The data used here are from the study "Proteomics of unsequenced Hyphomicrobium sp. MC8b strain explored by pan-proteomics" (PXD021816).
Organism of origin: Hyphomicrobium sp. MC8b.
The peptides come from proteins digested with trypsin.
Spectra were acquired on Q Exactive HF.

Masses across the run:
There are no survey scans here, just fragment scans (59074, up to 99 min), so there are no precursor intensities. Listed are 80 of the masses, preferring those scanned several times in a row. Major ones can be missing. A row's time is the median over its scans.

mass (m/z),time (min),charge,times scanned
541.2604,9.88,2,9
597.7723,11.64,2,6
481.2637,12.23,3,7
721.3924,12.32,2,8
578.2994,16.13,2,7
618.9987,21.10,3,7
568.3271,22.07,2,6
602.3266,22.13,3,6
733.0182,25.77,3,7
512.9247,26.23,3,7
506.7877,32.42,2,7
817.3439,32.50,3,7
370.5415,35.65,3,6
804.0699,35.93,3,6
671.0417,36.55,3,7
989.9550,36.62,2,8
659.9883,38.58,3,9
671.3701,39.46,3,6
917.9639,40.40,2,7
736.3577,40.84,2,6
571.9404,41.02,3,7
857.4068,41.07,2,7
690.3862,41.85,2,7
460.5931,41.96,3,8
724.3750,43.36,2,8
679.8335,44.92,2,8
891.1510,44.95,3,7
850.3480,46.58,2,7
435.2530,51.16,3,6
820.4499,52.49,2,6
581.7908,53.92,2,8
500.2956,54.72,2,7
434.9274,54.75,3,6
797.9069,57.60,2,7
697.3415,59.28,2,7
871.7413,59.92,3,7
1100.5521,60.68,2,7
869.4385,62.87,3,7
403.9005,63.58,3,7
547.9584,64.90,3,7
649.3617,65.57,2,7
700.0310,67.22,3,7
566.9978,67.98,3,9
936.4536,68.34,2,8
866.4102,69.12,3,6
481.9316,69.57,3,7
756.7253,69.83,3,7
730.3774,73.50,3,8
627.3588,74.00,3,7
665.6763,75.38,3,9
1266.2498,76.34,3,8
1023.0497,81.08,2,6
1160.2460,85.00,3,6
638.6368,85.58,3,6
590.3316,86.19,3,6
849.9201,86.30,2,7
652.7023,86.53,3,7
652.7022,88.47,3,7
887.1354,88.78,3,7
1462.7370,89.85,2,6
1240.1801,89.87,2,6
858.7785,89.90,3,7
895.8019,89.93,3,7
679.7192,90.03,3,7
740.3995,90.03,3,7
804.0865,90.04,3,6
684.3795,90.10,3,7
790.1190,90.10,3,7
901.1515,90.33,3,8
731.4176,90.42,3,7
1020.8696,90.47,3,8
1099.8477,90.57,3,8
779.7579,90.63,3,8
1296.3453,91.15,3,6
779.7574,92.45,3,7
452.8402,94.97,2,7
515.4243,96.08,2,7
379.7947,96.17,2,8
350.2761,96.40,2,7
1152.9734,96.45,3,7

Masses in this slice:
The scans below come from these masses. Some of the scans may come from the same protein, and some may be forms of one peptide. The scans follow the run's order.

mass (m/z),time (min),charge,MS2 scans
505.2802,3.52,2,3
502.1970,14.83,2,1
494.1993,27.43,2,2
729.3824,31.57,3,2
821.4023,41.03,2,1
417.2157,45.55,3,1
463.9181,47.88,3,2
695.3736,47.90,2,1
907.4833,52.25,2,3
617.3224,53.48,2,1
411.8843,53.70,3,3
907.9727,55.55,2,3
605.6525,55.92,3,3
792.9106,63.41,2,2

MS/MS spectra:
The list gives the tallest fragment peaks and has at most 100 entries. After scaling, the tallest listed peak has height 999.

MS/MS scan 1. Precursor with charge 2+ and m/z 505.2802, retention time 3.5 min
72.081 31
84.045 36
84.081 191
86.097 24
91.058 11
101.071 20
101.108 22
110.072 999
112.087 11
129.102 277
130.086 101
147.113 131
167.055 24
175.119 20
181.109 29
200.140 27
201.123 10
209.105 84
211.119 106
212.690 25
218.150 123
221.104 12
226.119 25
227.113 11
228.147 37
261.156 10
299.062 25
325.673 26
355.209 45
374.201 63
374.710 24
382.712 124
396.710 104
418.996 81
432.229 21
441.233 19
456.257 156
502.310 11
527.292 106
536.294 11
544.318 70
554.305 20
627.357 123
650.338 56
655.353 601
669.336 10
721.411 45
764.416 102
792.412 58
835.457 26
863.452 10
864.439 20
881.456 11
Interpretation: ARIDAQHAK (0.99)
Ion assignments: 84.05 (imm(Q-NH3)), 84.08 (imm(K-NH3)), 86.10 (imm(L/I)), 101.07 (imm(Q)), 101.11 (imm(K)), 110.07 (imm(H)), 112.09 (imm(R-NH3)), 129.10 (y1-H2O+), 130.09 (y1-NH3+), 147.11 (y1+), 181.11 (int(HA-CO)), 200.14 (y2-H2O+), 201.12 (y2-NH3+), 209.11 (int(HA)), 211.12 (b2-NH3+), 218.15 (y2+), 228.15 (b2+), 355.21 (y3+), 396.71 (b7++), 432.23 (b8++), 456.26 (b4+), 527.29 (b5+), 554.31 (y5+), 627.36 (a6+), 655.35 (b6+), 669.34 (y6+), 764.42 (a7+), 792.41 (b7+), 835.46 (a8+), 863.45 (b8+)

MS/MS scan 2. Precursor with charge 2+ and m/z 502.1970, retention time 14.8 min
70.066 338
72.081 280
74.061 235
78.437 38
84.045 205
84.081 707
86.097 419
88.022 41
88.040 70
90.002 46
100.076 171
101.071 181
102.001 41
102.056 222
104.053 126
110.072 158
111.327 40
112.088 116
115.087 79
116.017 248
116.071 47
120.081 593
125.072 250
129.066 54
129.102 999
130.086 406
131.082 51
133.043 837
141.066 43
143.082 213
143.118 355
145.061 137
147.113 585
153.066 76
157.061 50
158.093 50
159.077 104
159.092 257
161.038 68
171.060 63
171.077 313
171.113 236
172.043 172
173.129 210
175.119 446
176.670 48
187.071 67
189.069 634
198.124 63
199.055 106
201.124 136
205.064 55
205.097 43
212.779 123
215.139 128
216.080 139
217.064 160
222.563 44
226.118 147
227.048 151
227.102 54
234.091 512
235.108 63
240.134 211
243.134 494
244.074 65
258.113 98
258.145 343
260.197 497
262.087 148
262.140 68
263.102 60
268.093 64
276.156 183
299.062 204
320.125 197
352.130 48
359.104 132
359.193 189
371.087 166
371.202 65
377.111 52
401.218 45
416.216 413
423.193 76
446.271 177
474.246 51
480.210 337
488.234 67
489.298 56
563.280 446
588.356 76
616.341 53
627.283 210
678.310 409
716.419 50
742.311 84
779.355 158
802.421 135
Interpretation: C[Carbamidomethyl]TDFGM[Oxidation]EK (0.99)
Ion assignments: 74.06 (imm(T)), 84.05 (imm(E-H2O)), 84.08 (imm(K-NH3)), 88.04 (imm(D)), 102.06 (imm(E)), 104.05 (imm(M)), 120.08 (imm(F)), 129.10 (y1-H2O+), 130.09 (y1-NH3+), 133.04 (a1+), 147.11 (y1+), 234.09 (a2+), 244.07 (b2-H2O+), 258.15 (y2-H2O+), 262.09 (b2+), 276.16 (y2+), 320.13 (int(DFG)), 359.10 (b3-H2O+), 359.19 (y3-CH4SO+), 377.11 (b3+), 416.22 (y4-CH4SO+), 423.19 (y3+), 480.21 (y4+), 563.28 (y5-CH4SO+), 627.28 (y5+), 678.31 (y6-CH4SO+), 742.31 (y6+), 779.36 (y7-CH4SO+)

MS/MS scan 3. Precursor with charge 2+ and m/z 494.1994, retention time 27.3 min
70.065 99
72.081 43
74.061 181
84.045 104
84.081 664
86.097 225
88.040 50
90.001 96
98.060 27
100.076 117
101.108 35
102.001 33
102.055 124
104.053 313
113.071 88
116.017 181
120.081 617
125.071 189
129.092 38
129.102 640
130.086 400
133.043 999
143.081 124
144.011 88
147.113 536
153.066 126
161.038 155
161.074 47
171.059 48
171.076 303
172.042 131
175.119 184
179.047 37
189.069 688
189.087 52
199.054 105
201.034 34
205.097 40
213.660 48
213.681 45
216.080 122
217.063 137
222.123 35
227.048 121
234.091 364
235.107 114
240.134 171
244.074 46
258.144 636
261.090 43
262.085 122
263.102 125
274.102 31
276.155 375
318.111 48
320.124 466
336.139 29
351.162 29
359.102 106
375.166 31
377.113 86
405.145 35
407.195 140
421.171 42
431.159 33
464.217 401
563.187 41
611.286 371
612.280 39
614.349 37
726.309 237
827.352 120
Against scan 2, this peptide measures about 16.00 Da lighter. The peaks in common include scan 2's b2+, b3+, y1+ and y2+. Moved by the same mass: scan 2's y3+ to 407.20, y4+ to 464.22, y5+ to 611.29, y6+ to 726.31.
Interpretation: C[Carbamidomethyl]TDFGMEK (0.99)
Ion assignments: 74.06 (imm(T)), 84.05 (imm(E-H2O)), 84.08 (imm(K-NH3)), 88.04 (imm(D)), 101.11 (imm(K)), 102.06 (imm(E)), 104.05 (imm(M)), 120.08 (imm(F)), 129.10 (y1-H2O+), 130.09 (y1-NH3+), 133.04 (a1+), 147.11 (y1+), 161.07 (int(GM-CO)), 189.07 (int(GM)), 205.10 (int(FG)), 234.09 (a2+), 235.11 (int(DF-CO)), 244.07 (b2-H2O+), 258.14 (y2-H2O+), 261.09 (int(ME)), 262.09 (b2+), 263.10 (int(DF)), 276.16 (y2+), 318.11 (int(GME)), 320.12 (int(DFG)), 336.14 (int(FGM)), 359.10 (b3-H2O+), 377.11 (b3+), 407.20 (y3+), 421.17 (int(TDFG)), 464.22 (y4+), 563.19 (b5-H2O+), 611.29 (y5+), 726.31 (y6+), 827.35 (y7+)

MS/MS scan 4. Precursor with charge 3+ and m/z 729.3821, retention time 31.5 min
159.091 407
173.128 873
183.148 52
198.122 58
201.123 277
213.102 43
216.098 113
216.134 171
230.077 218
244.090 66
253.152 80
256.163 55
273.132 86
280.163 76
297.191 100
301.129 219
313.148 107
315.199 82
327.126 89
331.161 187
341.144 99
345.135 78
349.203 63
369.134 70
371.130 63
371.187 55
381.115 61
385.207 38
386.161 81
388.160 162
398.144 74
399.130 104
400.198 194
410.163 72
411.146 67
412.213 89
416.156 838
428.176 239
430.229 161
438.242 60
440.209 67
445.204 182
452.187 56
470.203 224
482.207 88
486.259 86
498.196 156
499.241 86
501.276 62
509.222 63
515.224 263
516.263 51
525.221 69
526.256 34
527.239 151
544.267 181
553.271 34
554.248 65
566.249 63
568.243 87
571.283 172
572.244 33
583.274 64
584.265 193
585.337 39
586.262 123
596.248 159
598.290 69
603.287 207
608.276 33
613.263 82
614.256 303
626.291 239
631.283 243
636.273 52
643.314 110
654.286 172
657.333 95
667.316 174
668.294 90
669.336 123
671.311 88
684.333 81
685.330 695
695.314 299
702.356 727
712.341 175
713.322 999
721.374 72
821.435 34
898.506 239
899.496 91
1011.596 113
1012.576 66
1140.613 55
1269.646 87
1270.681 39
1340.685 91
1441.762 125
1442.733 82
Interpretation: TVTNETVTAEELGGAKVHTTK (0.90)
Ion assignments: 173.13 (a2+), 201.12 (b2+), 349.20 (y3+), 486.26 (y4+), 527.24 (b5-H2O+), 585.34 (y5+), 721.37 (y14++), 821.44 (y16++), 898.51 (y9+), 1011.60 (y10+), 1140.61 (y11+), 1340.69 (y13+), 1441.76 (y14+)

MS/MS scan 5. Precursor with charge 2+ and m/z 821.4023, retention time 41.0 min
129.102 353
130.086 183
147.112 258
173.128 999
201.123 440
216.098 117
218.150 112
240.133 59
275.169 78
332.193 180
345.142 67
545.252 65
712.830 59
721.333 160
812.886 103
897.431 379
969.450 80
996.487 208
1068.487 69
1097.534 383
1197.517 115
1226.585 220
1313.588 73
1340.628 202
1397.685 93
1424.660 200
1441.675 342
Interpretation: TVTNETVTAEELGGAK plus a sodium ion in place of a proton (+21.982 Da), site not determined (0.90)
Ion assignments: 129.10 (y1-H2O+), 130.09 (y1-NH3+), 147.11 (y1+), 173.13 (a2+), 201.12 (b2+), 216.10 (int(TN)), 218.15 (y2+), 275.17 (y3+), 332.19 (y4+), 345.14 (int(TNE)), 545.25 (b5+), 712.83 (y14-NH3++), 721.33 (y14++), 812.89 (precursor-NH3++), 897.43 (y9+), 996.49 (y10+), 1068.49 (b10+), 1097.53 (y11+), 1197.52 (b11+), 1226.59 (y12+), 1340.63 (y13+), 1424.66 (b14+), 1441.68 (y14+)

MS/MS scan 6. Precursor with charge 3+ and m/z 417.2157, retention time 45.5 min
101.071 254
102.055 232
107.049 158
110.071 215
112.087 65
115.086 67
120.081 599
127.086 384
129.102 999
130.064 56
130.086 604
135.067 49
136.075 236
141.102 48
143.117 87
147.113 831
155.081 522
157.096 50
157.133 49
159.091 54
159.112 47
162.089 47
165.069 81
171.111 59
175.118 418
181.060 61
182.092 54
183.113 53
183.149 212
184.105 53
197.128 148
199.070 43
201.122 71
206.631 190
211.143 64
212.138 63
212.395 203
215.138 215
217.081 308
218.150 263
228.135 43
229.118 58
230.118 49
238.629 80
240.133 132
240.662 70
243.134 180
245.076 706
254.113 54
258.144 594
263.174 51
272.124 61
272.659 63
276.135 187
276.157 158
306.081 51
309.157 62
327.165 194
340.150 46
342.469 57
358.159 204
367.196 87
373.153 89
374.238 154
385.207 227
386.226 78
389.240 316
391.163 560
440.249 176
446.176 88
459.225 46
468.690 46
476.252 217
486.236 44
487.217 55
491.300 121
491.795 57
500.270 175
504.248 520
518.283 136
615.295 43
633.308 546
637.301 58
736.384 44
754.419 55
Interpretation: M[Oxidation]KDIIDELEK (0.99)
Ion assignments: 102.06 (imm(E)), 129.10 (y1-H2O+), 130.09 (y1-NH3+), 147.11 (y1+), 212.14 (b2-CH4SO+), 258.14 (y2-H2O+), 276.14 (b2+), 276.16 (y2+), 327.17 (b3-CH4SO+), 340.15 (int(IDE-H2O)), 358.16 (int(IDE)), 373.15 (b3-H2O+), 389.24 (y3+), 391.16 (b3+), 440.25 (b4-CH4SO+), 476.25 (a4+), 486.24 (b4-H2O+), 487.22 (b4-NH3+), 500.27 (y4-H2O+), 504.25 (b4+), 518.28 (y4+), 615.30 (y5-H2O+), 633.31 (y5+)

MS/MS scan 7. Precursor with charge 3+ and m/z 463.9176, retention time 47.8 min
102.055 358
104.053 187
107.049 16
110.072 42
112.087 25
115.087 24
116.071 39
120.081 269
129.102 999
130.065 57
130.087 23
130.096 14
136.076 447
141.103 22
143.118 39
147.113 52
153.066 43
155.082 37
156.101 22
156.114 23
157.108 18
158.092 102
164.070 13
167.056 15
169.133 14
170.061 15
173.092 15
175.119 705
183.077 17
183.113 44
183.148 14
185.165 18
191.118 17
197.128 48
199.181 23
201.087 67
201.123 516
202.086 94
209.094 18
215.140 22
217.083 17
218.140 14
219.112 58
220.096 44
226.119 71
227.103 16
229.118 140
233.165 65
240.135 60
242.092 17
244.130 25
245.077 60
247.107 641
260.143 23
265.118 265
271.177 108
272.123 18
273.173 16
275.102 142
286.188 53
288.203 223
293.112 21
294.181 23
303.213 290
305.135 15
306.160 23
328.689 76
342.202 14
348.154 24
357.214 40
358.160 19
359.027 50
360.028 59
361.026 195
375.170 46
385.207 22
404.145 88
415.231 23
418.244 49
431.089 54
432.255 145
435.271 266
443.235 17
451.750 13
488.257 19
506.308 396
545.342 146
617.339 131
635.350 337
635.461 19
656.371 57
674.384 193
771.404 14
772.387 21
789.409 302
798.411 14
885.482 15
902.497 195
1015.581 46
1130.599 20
Interpretation: MKDIIDELEKR (0.99)
Ion assignments: 102.06 (imm(E)), 104.05 (imm(M)), 112.09 (imm(R-NH3)), 157.11 (y1-H2O+), 158.09 (y1-NH3+), 175.12 (y1+), 260.14 (b2+), 273.17 (y4++), 286.19 (y2-NH3+), 303.21 (y2+), 328.69 (y5-H2O++), 342.20 (int(DII)), 357.21 (int(KDI)), 358.16 (int(IDE)), 375.17 (b3+), 415.23 (y3-NH3+), 432.26 (y3+), 443.24 (y7-NH3++), 451.75 (y7++), 488.26 (b4+), 545.34 (y4+), 656.37 (y5-H2O+), 674.38 (y5+), 771.40 (y6-H2O+), 772.39 (y6-NH3+), 789.41 (y6+), 902.50 (y7+), 1015.58 (y8+), 1130.60 (y9+)

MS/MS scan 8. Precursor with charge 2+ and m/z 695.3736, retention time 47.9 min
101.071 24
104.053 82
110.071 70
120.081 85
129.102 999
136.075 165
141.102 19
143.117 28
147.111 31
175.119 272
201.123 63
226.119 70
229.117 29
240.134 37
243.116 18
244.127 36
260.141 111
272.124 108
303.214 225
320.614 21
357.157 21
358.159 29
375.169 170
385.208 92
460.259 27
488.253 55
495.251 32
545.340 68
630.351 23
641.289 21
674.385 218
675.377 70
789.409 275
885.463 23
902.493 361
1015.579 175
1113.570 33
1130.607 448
Same neutral mass as scan 7, in a different charge state and at about the same time. Recurring here: scan 7's y1+, y2+, y4+, y5+, y6+, y7+, y8+ and y9+.
Interpretation: MKDIIDELEKR (0.99)
Ion assignments: 104.05 (imm(M)), 175.12 (y1+), 201.12 (int(DI-CO)), 229.12 (int(DI)), 243.12 (b2-NH3+), 244.13 (int(KD)), 260.14 (b2+), 303.21 (y2+), 357.16 (b3-H2O+), 358.16 (int(IDE)), 375.17 (b3+), 460.26 (a4+), 488.25 (b4+), 545.34 (y4+), 674.39 (y5+), 789.41 (y6+), 885.46 (y7-NH3+), 902.49 (y7+), 1015.58 (y8+), 1113.57 (y9-NH3+), 1130.61 (y9+)

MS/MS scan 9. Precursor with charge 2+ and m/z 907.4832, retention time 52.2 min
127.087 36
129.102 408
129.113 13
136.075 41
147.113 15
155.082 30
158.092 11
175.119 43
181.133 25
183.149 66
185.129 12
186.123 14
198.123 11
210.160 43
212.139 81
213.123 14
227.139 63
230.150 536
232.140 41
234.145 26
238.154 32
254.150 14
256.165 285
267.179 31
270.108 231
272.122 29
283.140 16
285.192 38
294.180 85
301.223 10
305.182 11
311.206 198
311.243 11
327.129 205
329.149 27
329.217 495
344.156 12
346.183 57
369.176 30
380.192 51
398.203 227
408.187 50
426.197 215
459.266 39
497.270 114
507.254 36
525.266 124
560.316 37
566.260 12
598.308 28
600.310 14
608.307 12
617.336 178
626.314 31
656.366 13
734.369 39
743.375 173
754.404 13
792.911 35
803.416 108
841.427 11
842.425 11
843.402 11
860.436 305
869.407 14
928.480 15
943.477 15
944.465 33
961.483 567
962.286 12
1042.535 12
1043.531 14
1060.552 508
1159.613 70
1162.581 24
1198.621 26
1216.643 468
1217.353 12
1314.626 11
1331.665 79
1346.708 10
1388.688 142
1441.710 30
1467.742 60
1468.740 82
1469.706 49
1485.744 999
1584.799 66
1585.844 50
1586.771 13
Interpretation: TKVPGDGVVTGWGTINGR (0.99)
Ion assignments: 127.09 (int(PG-CO)), 129.11 (imm(R)), 155.08 (int(PG)), 158.09 (y1-NH3+), 175.12 (y1+), 212.14 (b2-H2O+), 213.12 (b2-NH3+), 230.15 (b2+), 232.14 (y2+), 254.15 (int(VPG)), 256.17 (int(GVV)), 270.11 (int(PGD)), 272.12 (int(DGV)), 301.22 (a3+), 311.21 (b3-H2O+), 327.13 (int(PGDG)), 329.22 (b3+), 346.18 (y3+), 369.18 (int(VPGD)), 426.20 (int(PGDGV)), 459.27 (y4+), 497.27 (b11-H2O++), 525.27 (int(PGDGVV)), 560.32 (y5+), 600.31 (y6-NH3+), 617.34 (y6+), 734.37 (y15-H2O++), 743.38 (y15++), 754.40 (b8+), 792.91 (y16++), 803.42 (y7+), 842.43 (y8-H2O+), 843.40 (y8-NH3+), 860.44 (y8+), 943.48 (y9-H2O+), 944.47 (y9-NH3+), 961.48 (y9+), 1042.54 (y10-H2O+), 1043.53 (y10-NH3+), 1060.55 (y10+), 1159.61 (y11+), 1198.62 (y12-H2O+), 1216.64 (y12+), 1331.67 (y13+), 1388.69 (y14+), 1467.74 (y15-H2O+), 1468.74 (y15-H2O+ M+1), 1485.74 (y15+), 1584.80 (y16+)

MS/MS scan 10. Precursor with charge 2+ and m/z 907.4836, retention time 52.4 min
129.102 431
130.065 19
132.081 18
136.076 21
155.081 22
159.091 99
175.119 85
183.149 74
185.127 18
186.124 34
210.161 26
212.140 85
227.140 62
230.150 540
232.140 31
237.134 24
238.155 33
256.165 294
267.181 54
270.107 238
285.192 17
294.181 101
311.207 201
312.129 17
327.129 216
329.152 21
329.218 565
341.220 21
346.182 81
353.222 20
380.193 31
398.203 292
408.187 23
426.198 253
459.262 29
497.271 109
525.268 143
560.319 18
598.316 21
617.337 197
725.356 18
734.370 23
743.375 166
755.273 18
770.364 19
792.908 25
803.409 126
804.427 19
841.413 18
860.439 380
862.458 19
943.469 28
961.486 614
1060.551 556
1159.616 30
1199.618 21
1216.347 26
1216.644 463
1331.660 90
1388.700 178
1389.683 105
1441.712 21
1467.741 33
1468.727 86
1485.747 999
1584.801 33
Same precursor as scan 9 and at about the same time. Shared peaks include scan 9's y11+, y12+, y13+, y14+, y15+, y15++, y16+ and y16++.
Interpretation: TKVPGDGVVTGWGTINGR (0.99)
Ion assignments: 155.08 (int(PG)), 159.09 (imm(W)), 175.12 (y1+), 212.14 (b2-H2O+), 230.15 (b2+), 232.14 (y2+), 256.17 (int(GVV)), 270.11 (int(PGD)), 311.21 (b3-H2O+), 327.13 (int(PGDG)), 329.15 (y3-NH3+), 329.22 (b3+), 346.18 (y3+), 426.20 (int(PGDGV)), 459.26 (y4+), 497.27 (b11-H2O++), 525.27 (int(PGDGVV)), 560.32 (y5+), 598.32 (b6+), 617.34 (y6+), 734.37 (y15-H2O++), 743.38 (y15++), 792.91 (y16++), 803.41 (y7+), 860.44 (y8+), 943.47 (y9-H2O+), 961.49 (y9+), 1060.55 (y10+), 1159.62 (y11+), 1199.62 (y12-NH3+), 1216.64 (y12+), 1331.66 (y13+), 1388.70 (y14+), 1467.74 (y15-H2O+), 1468.73 (y15-NH3+), 1485.75 (y15+), 1584.80 (y16+)

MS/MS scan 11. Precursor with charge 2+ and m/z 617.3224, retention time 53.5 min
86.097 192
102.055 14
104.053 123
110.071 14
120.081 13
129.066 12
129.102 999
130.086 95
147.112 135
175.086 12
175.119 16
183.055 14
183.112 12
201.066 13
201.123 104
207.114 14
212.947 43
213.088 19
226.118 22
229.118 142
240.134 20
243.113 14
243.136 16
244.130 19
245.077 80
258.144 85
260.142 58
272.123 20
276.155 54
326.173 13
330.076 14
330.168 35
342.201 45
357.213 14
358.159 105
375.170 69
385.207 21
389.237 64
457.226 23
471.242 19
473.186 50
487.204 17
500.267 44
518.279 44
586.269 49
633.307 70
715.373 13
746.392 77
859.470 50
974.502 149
Against scan 6, the neutral mass is about 16.00 Da lighter. Shared peaks include that scan's y1+, y2+, y3+, y4+ and y5+. Shifted by that mass: that scan's b2+ to 260.14, b3+ to 375.17.
Interpretation: MKDIIDELEK (0.99)
Ion assignments: 86.10 (imm(L/I)), 102.06 (imm(E)), 104.05 (imm(M)), 129.10 (y1-H2O+), 130.09 (y1-NH3+), 147.11 (y1+), 201.12 (int(DI-CO)), 229.12 (int(DI)), 243.11 (b2-NH3+), 244.13 (int(KD)), 245.08 (int(DE)), 258.14 (y2-H2O+), 260.14 (b2+), 276.16 (y2+), 342.20 (int(DII)), 357.21 (int(KDI)), 358.16 (int(IDE)), 375.17 (b3+), 389.24 (y3+), 457.23 (int(DIID)), 471.24 (int(IIDE)), 487.20 (int(DELE)), 500.27 (y4-H2O+), 518.28 (y4+), 633.31 (y5+), 746.39 (y6+), 859.47 (y7+), 974.50 (y8+)

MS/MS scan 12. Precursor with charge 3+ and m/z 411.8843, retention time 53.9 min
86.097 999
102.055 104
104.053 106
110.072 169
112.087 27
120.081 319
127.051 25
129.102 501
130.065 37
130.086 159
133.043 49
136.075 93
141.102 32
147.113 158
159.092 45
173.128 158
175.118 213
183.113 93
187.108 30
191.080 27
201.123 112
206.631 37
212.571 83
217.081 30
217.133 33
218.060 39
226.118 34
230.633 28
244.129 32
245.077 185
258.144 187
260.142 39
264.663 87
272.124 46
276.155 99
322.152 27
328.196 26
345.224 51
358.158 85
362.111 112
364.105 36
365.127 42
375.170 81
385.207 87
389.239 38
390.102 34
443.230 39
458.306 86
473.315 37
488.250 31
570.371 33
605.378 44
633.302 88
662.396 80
The same neutral mass as scan 11, in a different charge state and at about the same time. Shared peaks include scan 11's b2+, b3+, y1+, y2+, y3+ and y5+.
Interpretation: MKDIIDELEK (0.99)
Ion assignments: 86.10 (imm(L/I)), 102.06 (imm(E)), 104.05 (imm(M)), 129.10 (y1-H2O+), 130.09 (y1-NH3+), 147.11 (y1+), 258.14 (y2-H2O+), 260.14 (b2+), 276.16 (y2+), 358.16 (int(IDE)), 375.17 (b3+), 389.24 (y3+), 488.25 (b4+), 633.30 (y5+)

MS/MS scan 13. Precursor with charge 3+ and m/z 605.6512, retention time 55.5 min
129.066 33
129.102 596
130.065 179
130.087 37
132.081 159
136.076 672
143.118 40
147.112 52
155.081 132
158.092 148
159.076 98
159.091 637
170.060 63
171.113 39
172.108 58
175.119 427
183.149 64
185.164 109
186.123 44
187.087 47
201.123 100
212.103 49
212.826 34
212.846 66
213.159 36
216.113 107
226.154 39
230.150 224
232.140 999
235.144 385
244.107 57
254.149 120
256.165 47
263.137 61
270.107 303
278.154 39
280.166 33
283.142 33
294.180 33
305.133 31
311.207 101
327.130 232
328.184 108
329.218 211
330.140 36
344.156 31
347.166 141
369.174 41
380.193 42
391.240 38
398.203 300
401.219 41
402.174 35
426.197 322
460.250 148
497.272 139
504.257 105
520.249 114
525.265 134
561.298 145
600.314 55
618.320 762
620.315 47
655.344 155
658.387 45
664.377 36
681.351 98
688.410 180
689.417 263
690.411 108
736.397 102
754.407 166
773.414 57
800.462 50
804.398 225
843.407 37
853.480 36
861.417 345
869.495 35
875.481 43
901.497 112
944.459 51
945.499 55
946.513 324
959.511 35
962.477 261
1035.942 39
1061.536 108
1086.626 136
Against scan 10, the neutral mass is about 0.98 Da heavier. Shared peaks include that scan's b2+, b3+, y1+ and y2+. Shifted by that mass: scan 10's y3+ to 347.17, y4+ to 460.25, y5+ to 561.30, y6+ to 618.32, y7+ to 804.40.
Interpretation: TKVPGDGVVTGWGTIN[Deamidated]GR (0.99)
Ion assignments: 155.08 (int(PG)), 158.09 (y1-NH3+), 159.08 (int(TG)), 159.09 (imm(W)), 175.12 (y1+), 201.12 (int(VT)), 216.11 (int(GW-CO)), 230.15 (b2+), 232.14 (y2+), 244.11 (int(GW)), 254.15 (int(VPG)), 256.17 (int(GVV)), 270.11 (int(PGD)), 311.21 (b3-H2O+), 327.13 (int(PGDG)), 329.22 (b3+), 330.14 (y3-NH3+), 347.17 (y3+), 369.17 (int(VPGD)), 402.17 (int(TGWG)), 426.20 (int(PGDGV)), 460.25 (y4+), 497.27 (b11-H2O++), 525.27 (int(PGDGVV)), 561.30 (y5+), 600.31 (y6-H2O+), 618.32 (y6+), 655.34 (b7+), 736.40 (b8-H2O+), 754.41 (b8+), 804.40 (y7+), 843.41 (y8-H2O+), 853.48 (b9+), 861.42 (y8+), 944.46 (y9-H2O+), 962.48 (y9+), 1061.54 (y10+)

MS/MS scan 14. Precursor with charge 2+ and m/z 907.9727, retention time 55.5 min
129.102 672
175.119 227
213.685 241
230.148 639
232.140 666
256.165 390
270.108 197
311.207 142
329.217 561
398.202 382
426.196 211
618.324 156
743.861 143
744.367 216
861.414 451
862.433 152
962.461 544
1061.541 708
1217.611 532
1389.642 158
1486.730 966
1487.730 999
The same neutral mass as scan 13, in a different charge state and at about the same time. Recurring here: that scan's b2+, b3+, y1+, y2+, y6+, y8+, y9+ and y10+.
Interpretation: TKVPGDGVVTGWGTIN[Deamidated]GR (0.98)
Ion assignments: 175.12 (y1+), 230.15 (b2+), 232.14 (y2+), 256.17 (int(GVV)), 270.11 (int(PGD)), 311.21 (b3-H2O+), 329.22 (b3+), 426.20 (int(PGDGV)), 618.32 (y6+), 743.86 (y15++), 744.37 (y15++ M+1), 861.41 (y8+), 962.46 (y9+), 1061.54 (y10+), 1217.61 (y12+), 1486.73 (y15+), 1487.73 (y15+ M+1)

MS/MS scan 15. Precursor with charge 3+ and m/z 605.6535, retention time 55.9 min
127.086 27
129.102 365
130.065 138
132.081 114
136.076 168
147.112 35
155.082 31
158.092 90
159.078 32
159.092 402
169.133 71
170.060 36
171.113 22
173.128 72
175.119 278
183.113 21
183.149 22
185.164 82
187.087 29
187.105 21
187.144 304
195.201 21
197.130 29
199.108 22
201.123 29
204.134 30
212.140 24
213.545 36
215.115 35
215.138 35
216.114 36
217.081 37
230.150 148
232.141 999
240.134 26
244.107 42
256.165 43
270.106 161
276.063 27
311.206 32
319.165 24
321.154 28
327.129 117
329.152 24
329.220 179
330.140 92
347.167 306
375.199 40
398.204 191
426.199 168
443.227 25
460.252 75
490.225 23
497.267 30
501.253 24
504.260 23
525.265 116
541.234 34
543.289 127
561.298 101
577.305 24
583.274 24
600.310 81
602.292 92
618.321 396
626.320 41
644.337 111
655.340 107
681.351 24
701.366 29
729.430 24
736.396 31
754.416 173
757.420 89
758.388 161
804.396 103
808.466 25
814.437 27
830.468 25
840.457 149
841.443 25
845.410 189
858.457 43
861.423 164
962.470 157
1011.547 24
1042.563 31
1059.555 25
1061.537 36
The same precursor as scan 13 and at about the same time. The peaks in common include that scan's y3+, y4+, y5+, y6+, y7+, y8+, y9+ and y10+.
Interpretation: TKVPGDGVVTGWGTIN[Deamidated]GR (0.99)
Ion assignments: 127.09 (int(PG-CO)), 155.08 (int(PG)), 158.09 (y1-NH3+), 159.08 (int(TG)), 159.09 (imm(W)), 169.13 (int(VP-CO)), 173.13 (int(VT-CO)), 175.12 (y1+), 183.11 (int(VT-H2O)), 187.14 (int(TI-CO)), 197.13 (int(VP)), 201.12 (int(VT)), 212.14 (b2-H2O+), 215.12 (y2-NH3+), 215.14 (int(TI)), 216.11 (int(GW-CO)), 230.15 (b2+), 232.14 (y2+), 244.11 (int(GW)), 256.17 (int(GVV)), 270.11 (int(PGD)), 311.21 (b3-H2O+), 319.17 (b7-H2O++), 327.13 (int(PGDG)), 329.22 (b3+), 330.14 (y3-NH3+), 347.17 (y3+), 426.20 (int(PGDGV)), 443.23 (y4-NH3+), 460.25 (y4+), 497.27 (b11-H2O++), 525.27 (int(PGDGVV)), 543.29 (y5-H2O+), 561.30 (y5+), 600.31 (y6-H2O+), 618.32 (y6+), 655.34 (b7+), 736.40 (b8-H2O+), 754.42 (b8+), 804.40 (y7+), 861.42 (y8+), 962.47 (y9+), 1011.55 (b11+), 1061.54 (y10+)

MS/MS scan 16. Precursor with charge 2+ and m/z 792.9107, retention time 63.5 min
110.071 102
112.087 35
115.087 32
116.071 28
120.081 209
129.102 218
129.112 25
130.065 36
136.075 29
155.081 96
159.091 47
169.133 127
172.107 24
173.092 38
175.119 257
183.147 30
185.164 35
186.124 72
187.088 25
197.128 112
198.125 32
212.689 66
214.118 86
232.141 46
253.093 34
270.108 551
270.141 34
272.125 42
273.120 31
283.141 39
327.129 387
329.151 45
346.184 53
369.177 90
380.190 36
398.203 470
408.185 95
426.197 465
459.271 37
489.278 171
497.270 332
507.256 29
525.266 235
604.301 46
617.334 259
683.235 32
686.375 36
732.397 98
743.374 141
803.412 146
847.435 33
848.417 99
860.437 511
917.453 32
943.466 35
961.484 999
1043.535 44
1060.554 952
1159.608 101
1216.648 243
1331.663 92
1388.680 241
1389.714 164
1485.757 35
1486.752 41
Against scan 9, this peptide measures about 229.14 Da lighter. Recurring here: scan 9's y9+, y10+, y11+, y12+, y13+, y14+, y15+ and y15++. Shifted by that mass: that scan's b8+ to 525.27 (b6+ here).
Interpretation: VPGDGVVTGWGTINGR (0.99)
Ion assignments: 112.09 (imm(R-NH3)), 155.08 (int(PG)), 159.09 (imm(W)), 169.13 (a2+), 175.12 (y1+), 197.13 (b2+), 232.14 (y2+), 270.11 (int(PGD)), 272.13 (int(DGV)), 327.13 (int(PGDG)), 329.15 (y3-NH3+), 346.18 (y3+), 369.18 (b4+), 398.20 (a5+), 408.19 (b5-H2O+), 426.20 (b5+), 459.27 (y4+), 497.27 (a6+), 507.26 (b6-H2O+), 525.27 (b6+), 617.33 (y6+), 743.37 (y15++), 803.41 (y7+), 860.44 (y8+), 943.47 (y9-H2O+), 961.48 (y9+), 1043.54 (y10-NH3+), 1060.55 (y10+), 1159.61 (y11+), 1216.65 (y12+), 1331.66 (y13+), 1388.68 (y14+), 1485.76 (y15+), 1486.75 (y15+ M+1)

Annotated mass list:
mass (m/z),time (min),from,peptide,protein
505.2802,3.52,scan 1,ARIDAQHAK,Propionyl-CoA carboxylase beta chain (A0A1I7NCN1)
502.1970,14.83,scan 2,C[Carbamidomethyl]TDFGM[Oxidation]EK,Propionyl-CoA carboxylase beta chain (A0A1I7NCN1)
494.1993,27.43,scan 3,C[Carbamidomethyl]TDFGMEK,Propionyl-CoA carboxylase beta chain (A0A1I7NCN1)
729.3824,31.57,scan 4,TVTNETVTAEELGGAKVHTTK,a variant or close relative of Propionyl-CoA carboxylase beta chain (A0A1I7NCN1)
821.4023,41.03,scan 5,TVTNETVTAEELGGAK with a sodium ion in place of a proton (+21.982 Da); the site is not settled,a variant or close relative of Propionyl-CoA carboxylase beta chain (A0A1I7NCN1)
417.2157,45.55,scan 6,M[Oxidation]KDIIDELEK,Propionyl-CoA carboxylase beta chain (A0A1I7NCN1)
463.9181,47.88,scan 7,MKDIIDELEKR,Propionyl-CoA carboxylase beta chain (A0A1I7NCN1)
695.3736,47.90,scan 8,MKDIIDELEKR,Propionyl-CoA carboxylase beta chain (A0A1I7NCN1)
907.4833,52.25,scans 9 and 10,TKVPGDGVVTGWGTINGR,Propionyl-CoA carboxylase beta chain (A0A1I7NCN1)
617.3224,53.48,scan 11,MKDIIDELEK,Propionyl-CoA carboxylase beta chain (A0A1I7NCN1)
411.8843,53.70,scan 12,MKDIIDELEK,Propionyl-CoA carboxylase beta chain (A0A1I7NCN1)
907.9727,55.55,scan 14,TKVPGDGVVTGWGTIN[Deamidated]GR,Propionyl-CoA carboxylase beta chain (A0A1I7NCN1)
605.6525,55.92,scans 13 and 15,TKVPGDGVVTGWGTIN[Deamidated]GR,Propionyl-CoA carboxylase beta chain (A0A1I7NCN1)
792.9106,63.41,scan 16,VPGDGVVTGWGTINGR,Propionyl-CoA carboxylase beta chain (A0A1I7NCN1)

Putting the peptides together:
- Scans 1, 2, 3, 4, 5, 6, 7, 8, 9, 10, 11, 12, 13, 14, 15 and 16: 8 peptides of Propionyl-CoA carboxylase beta chain (SAMN04488557_1583, A0A1I7NCN1, Hyphomicrobium facile) or of its close relatives.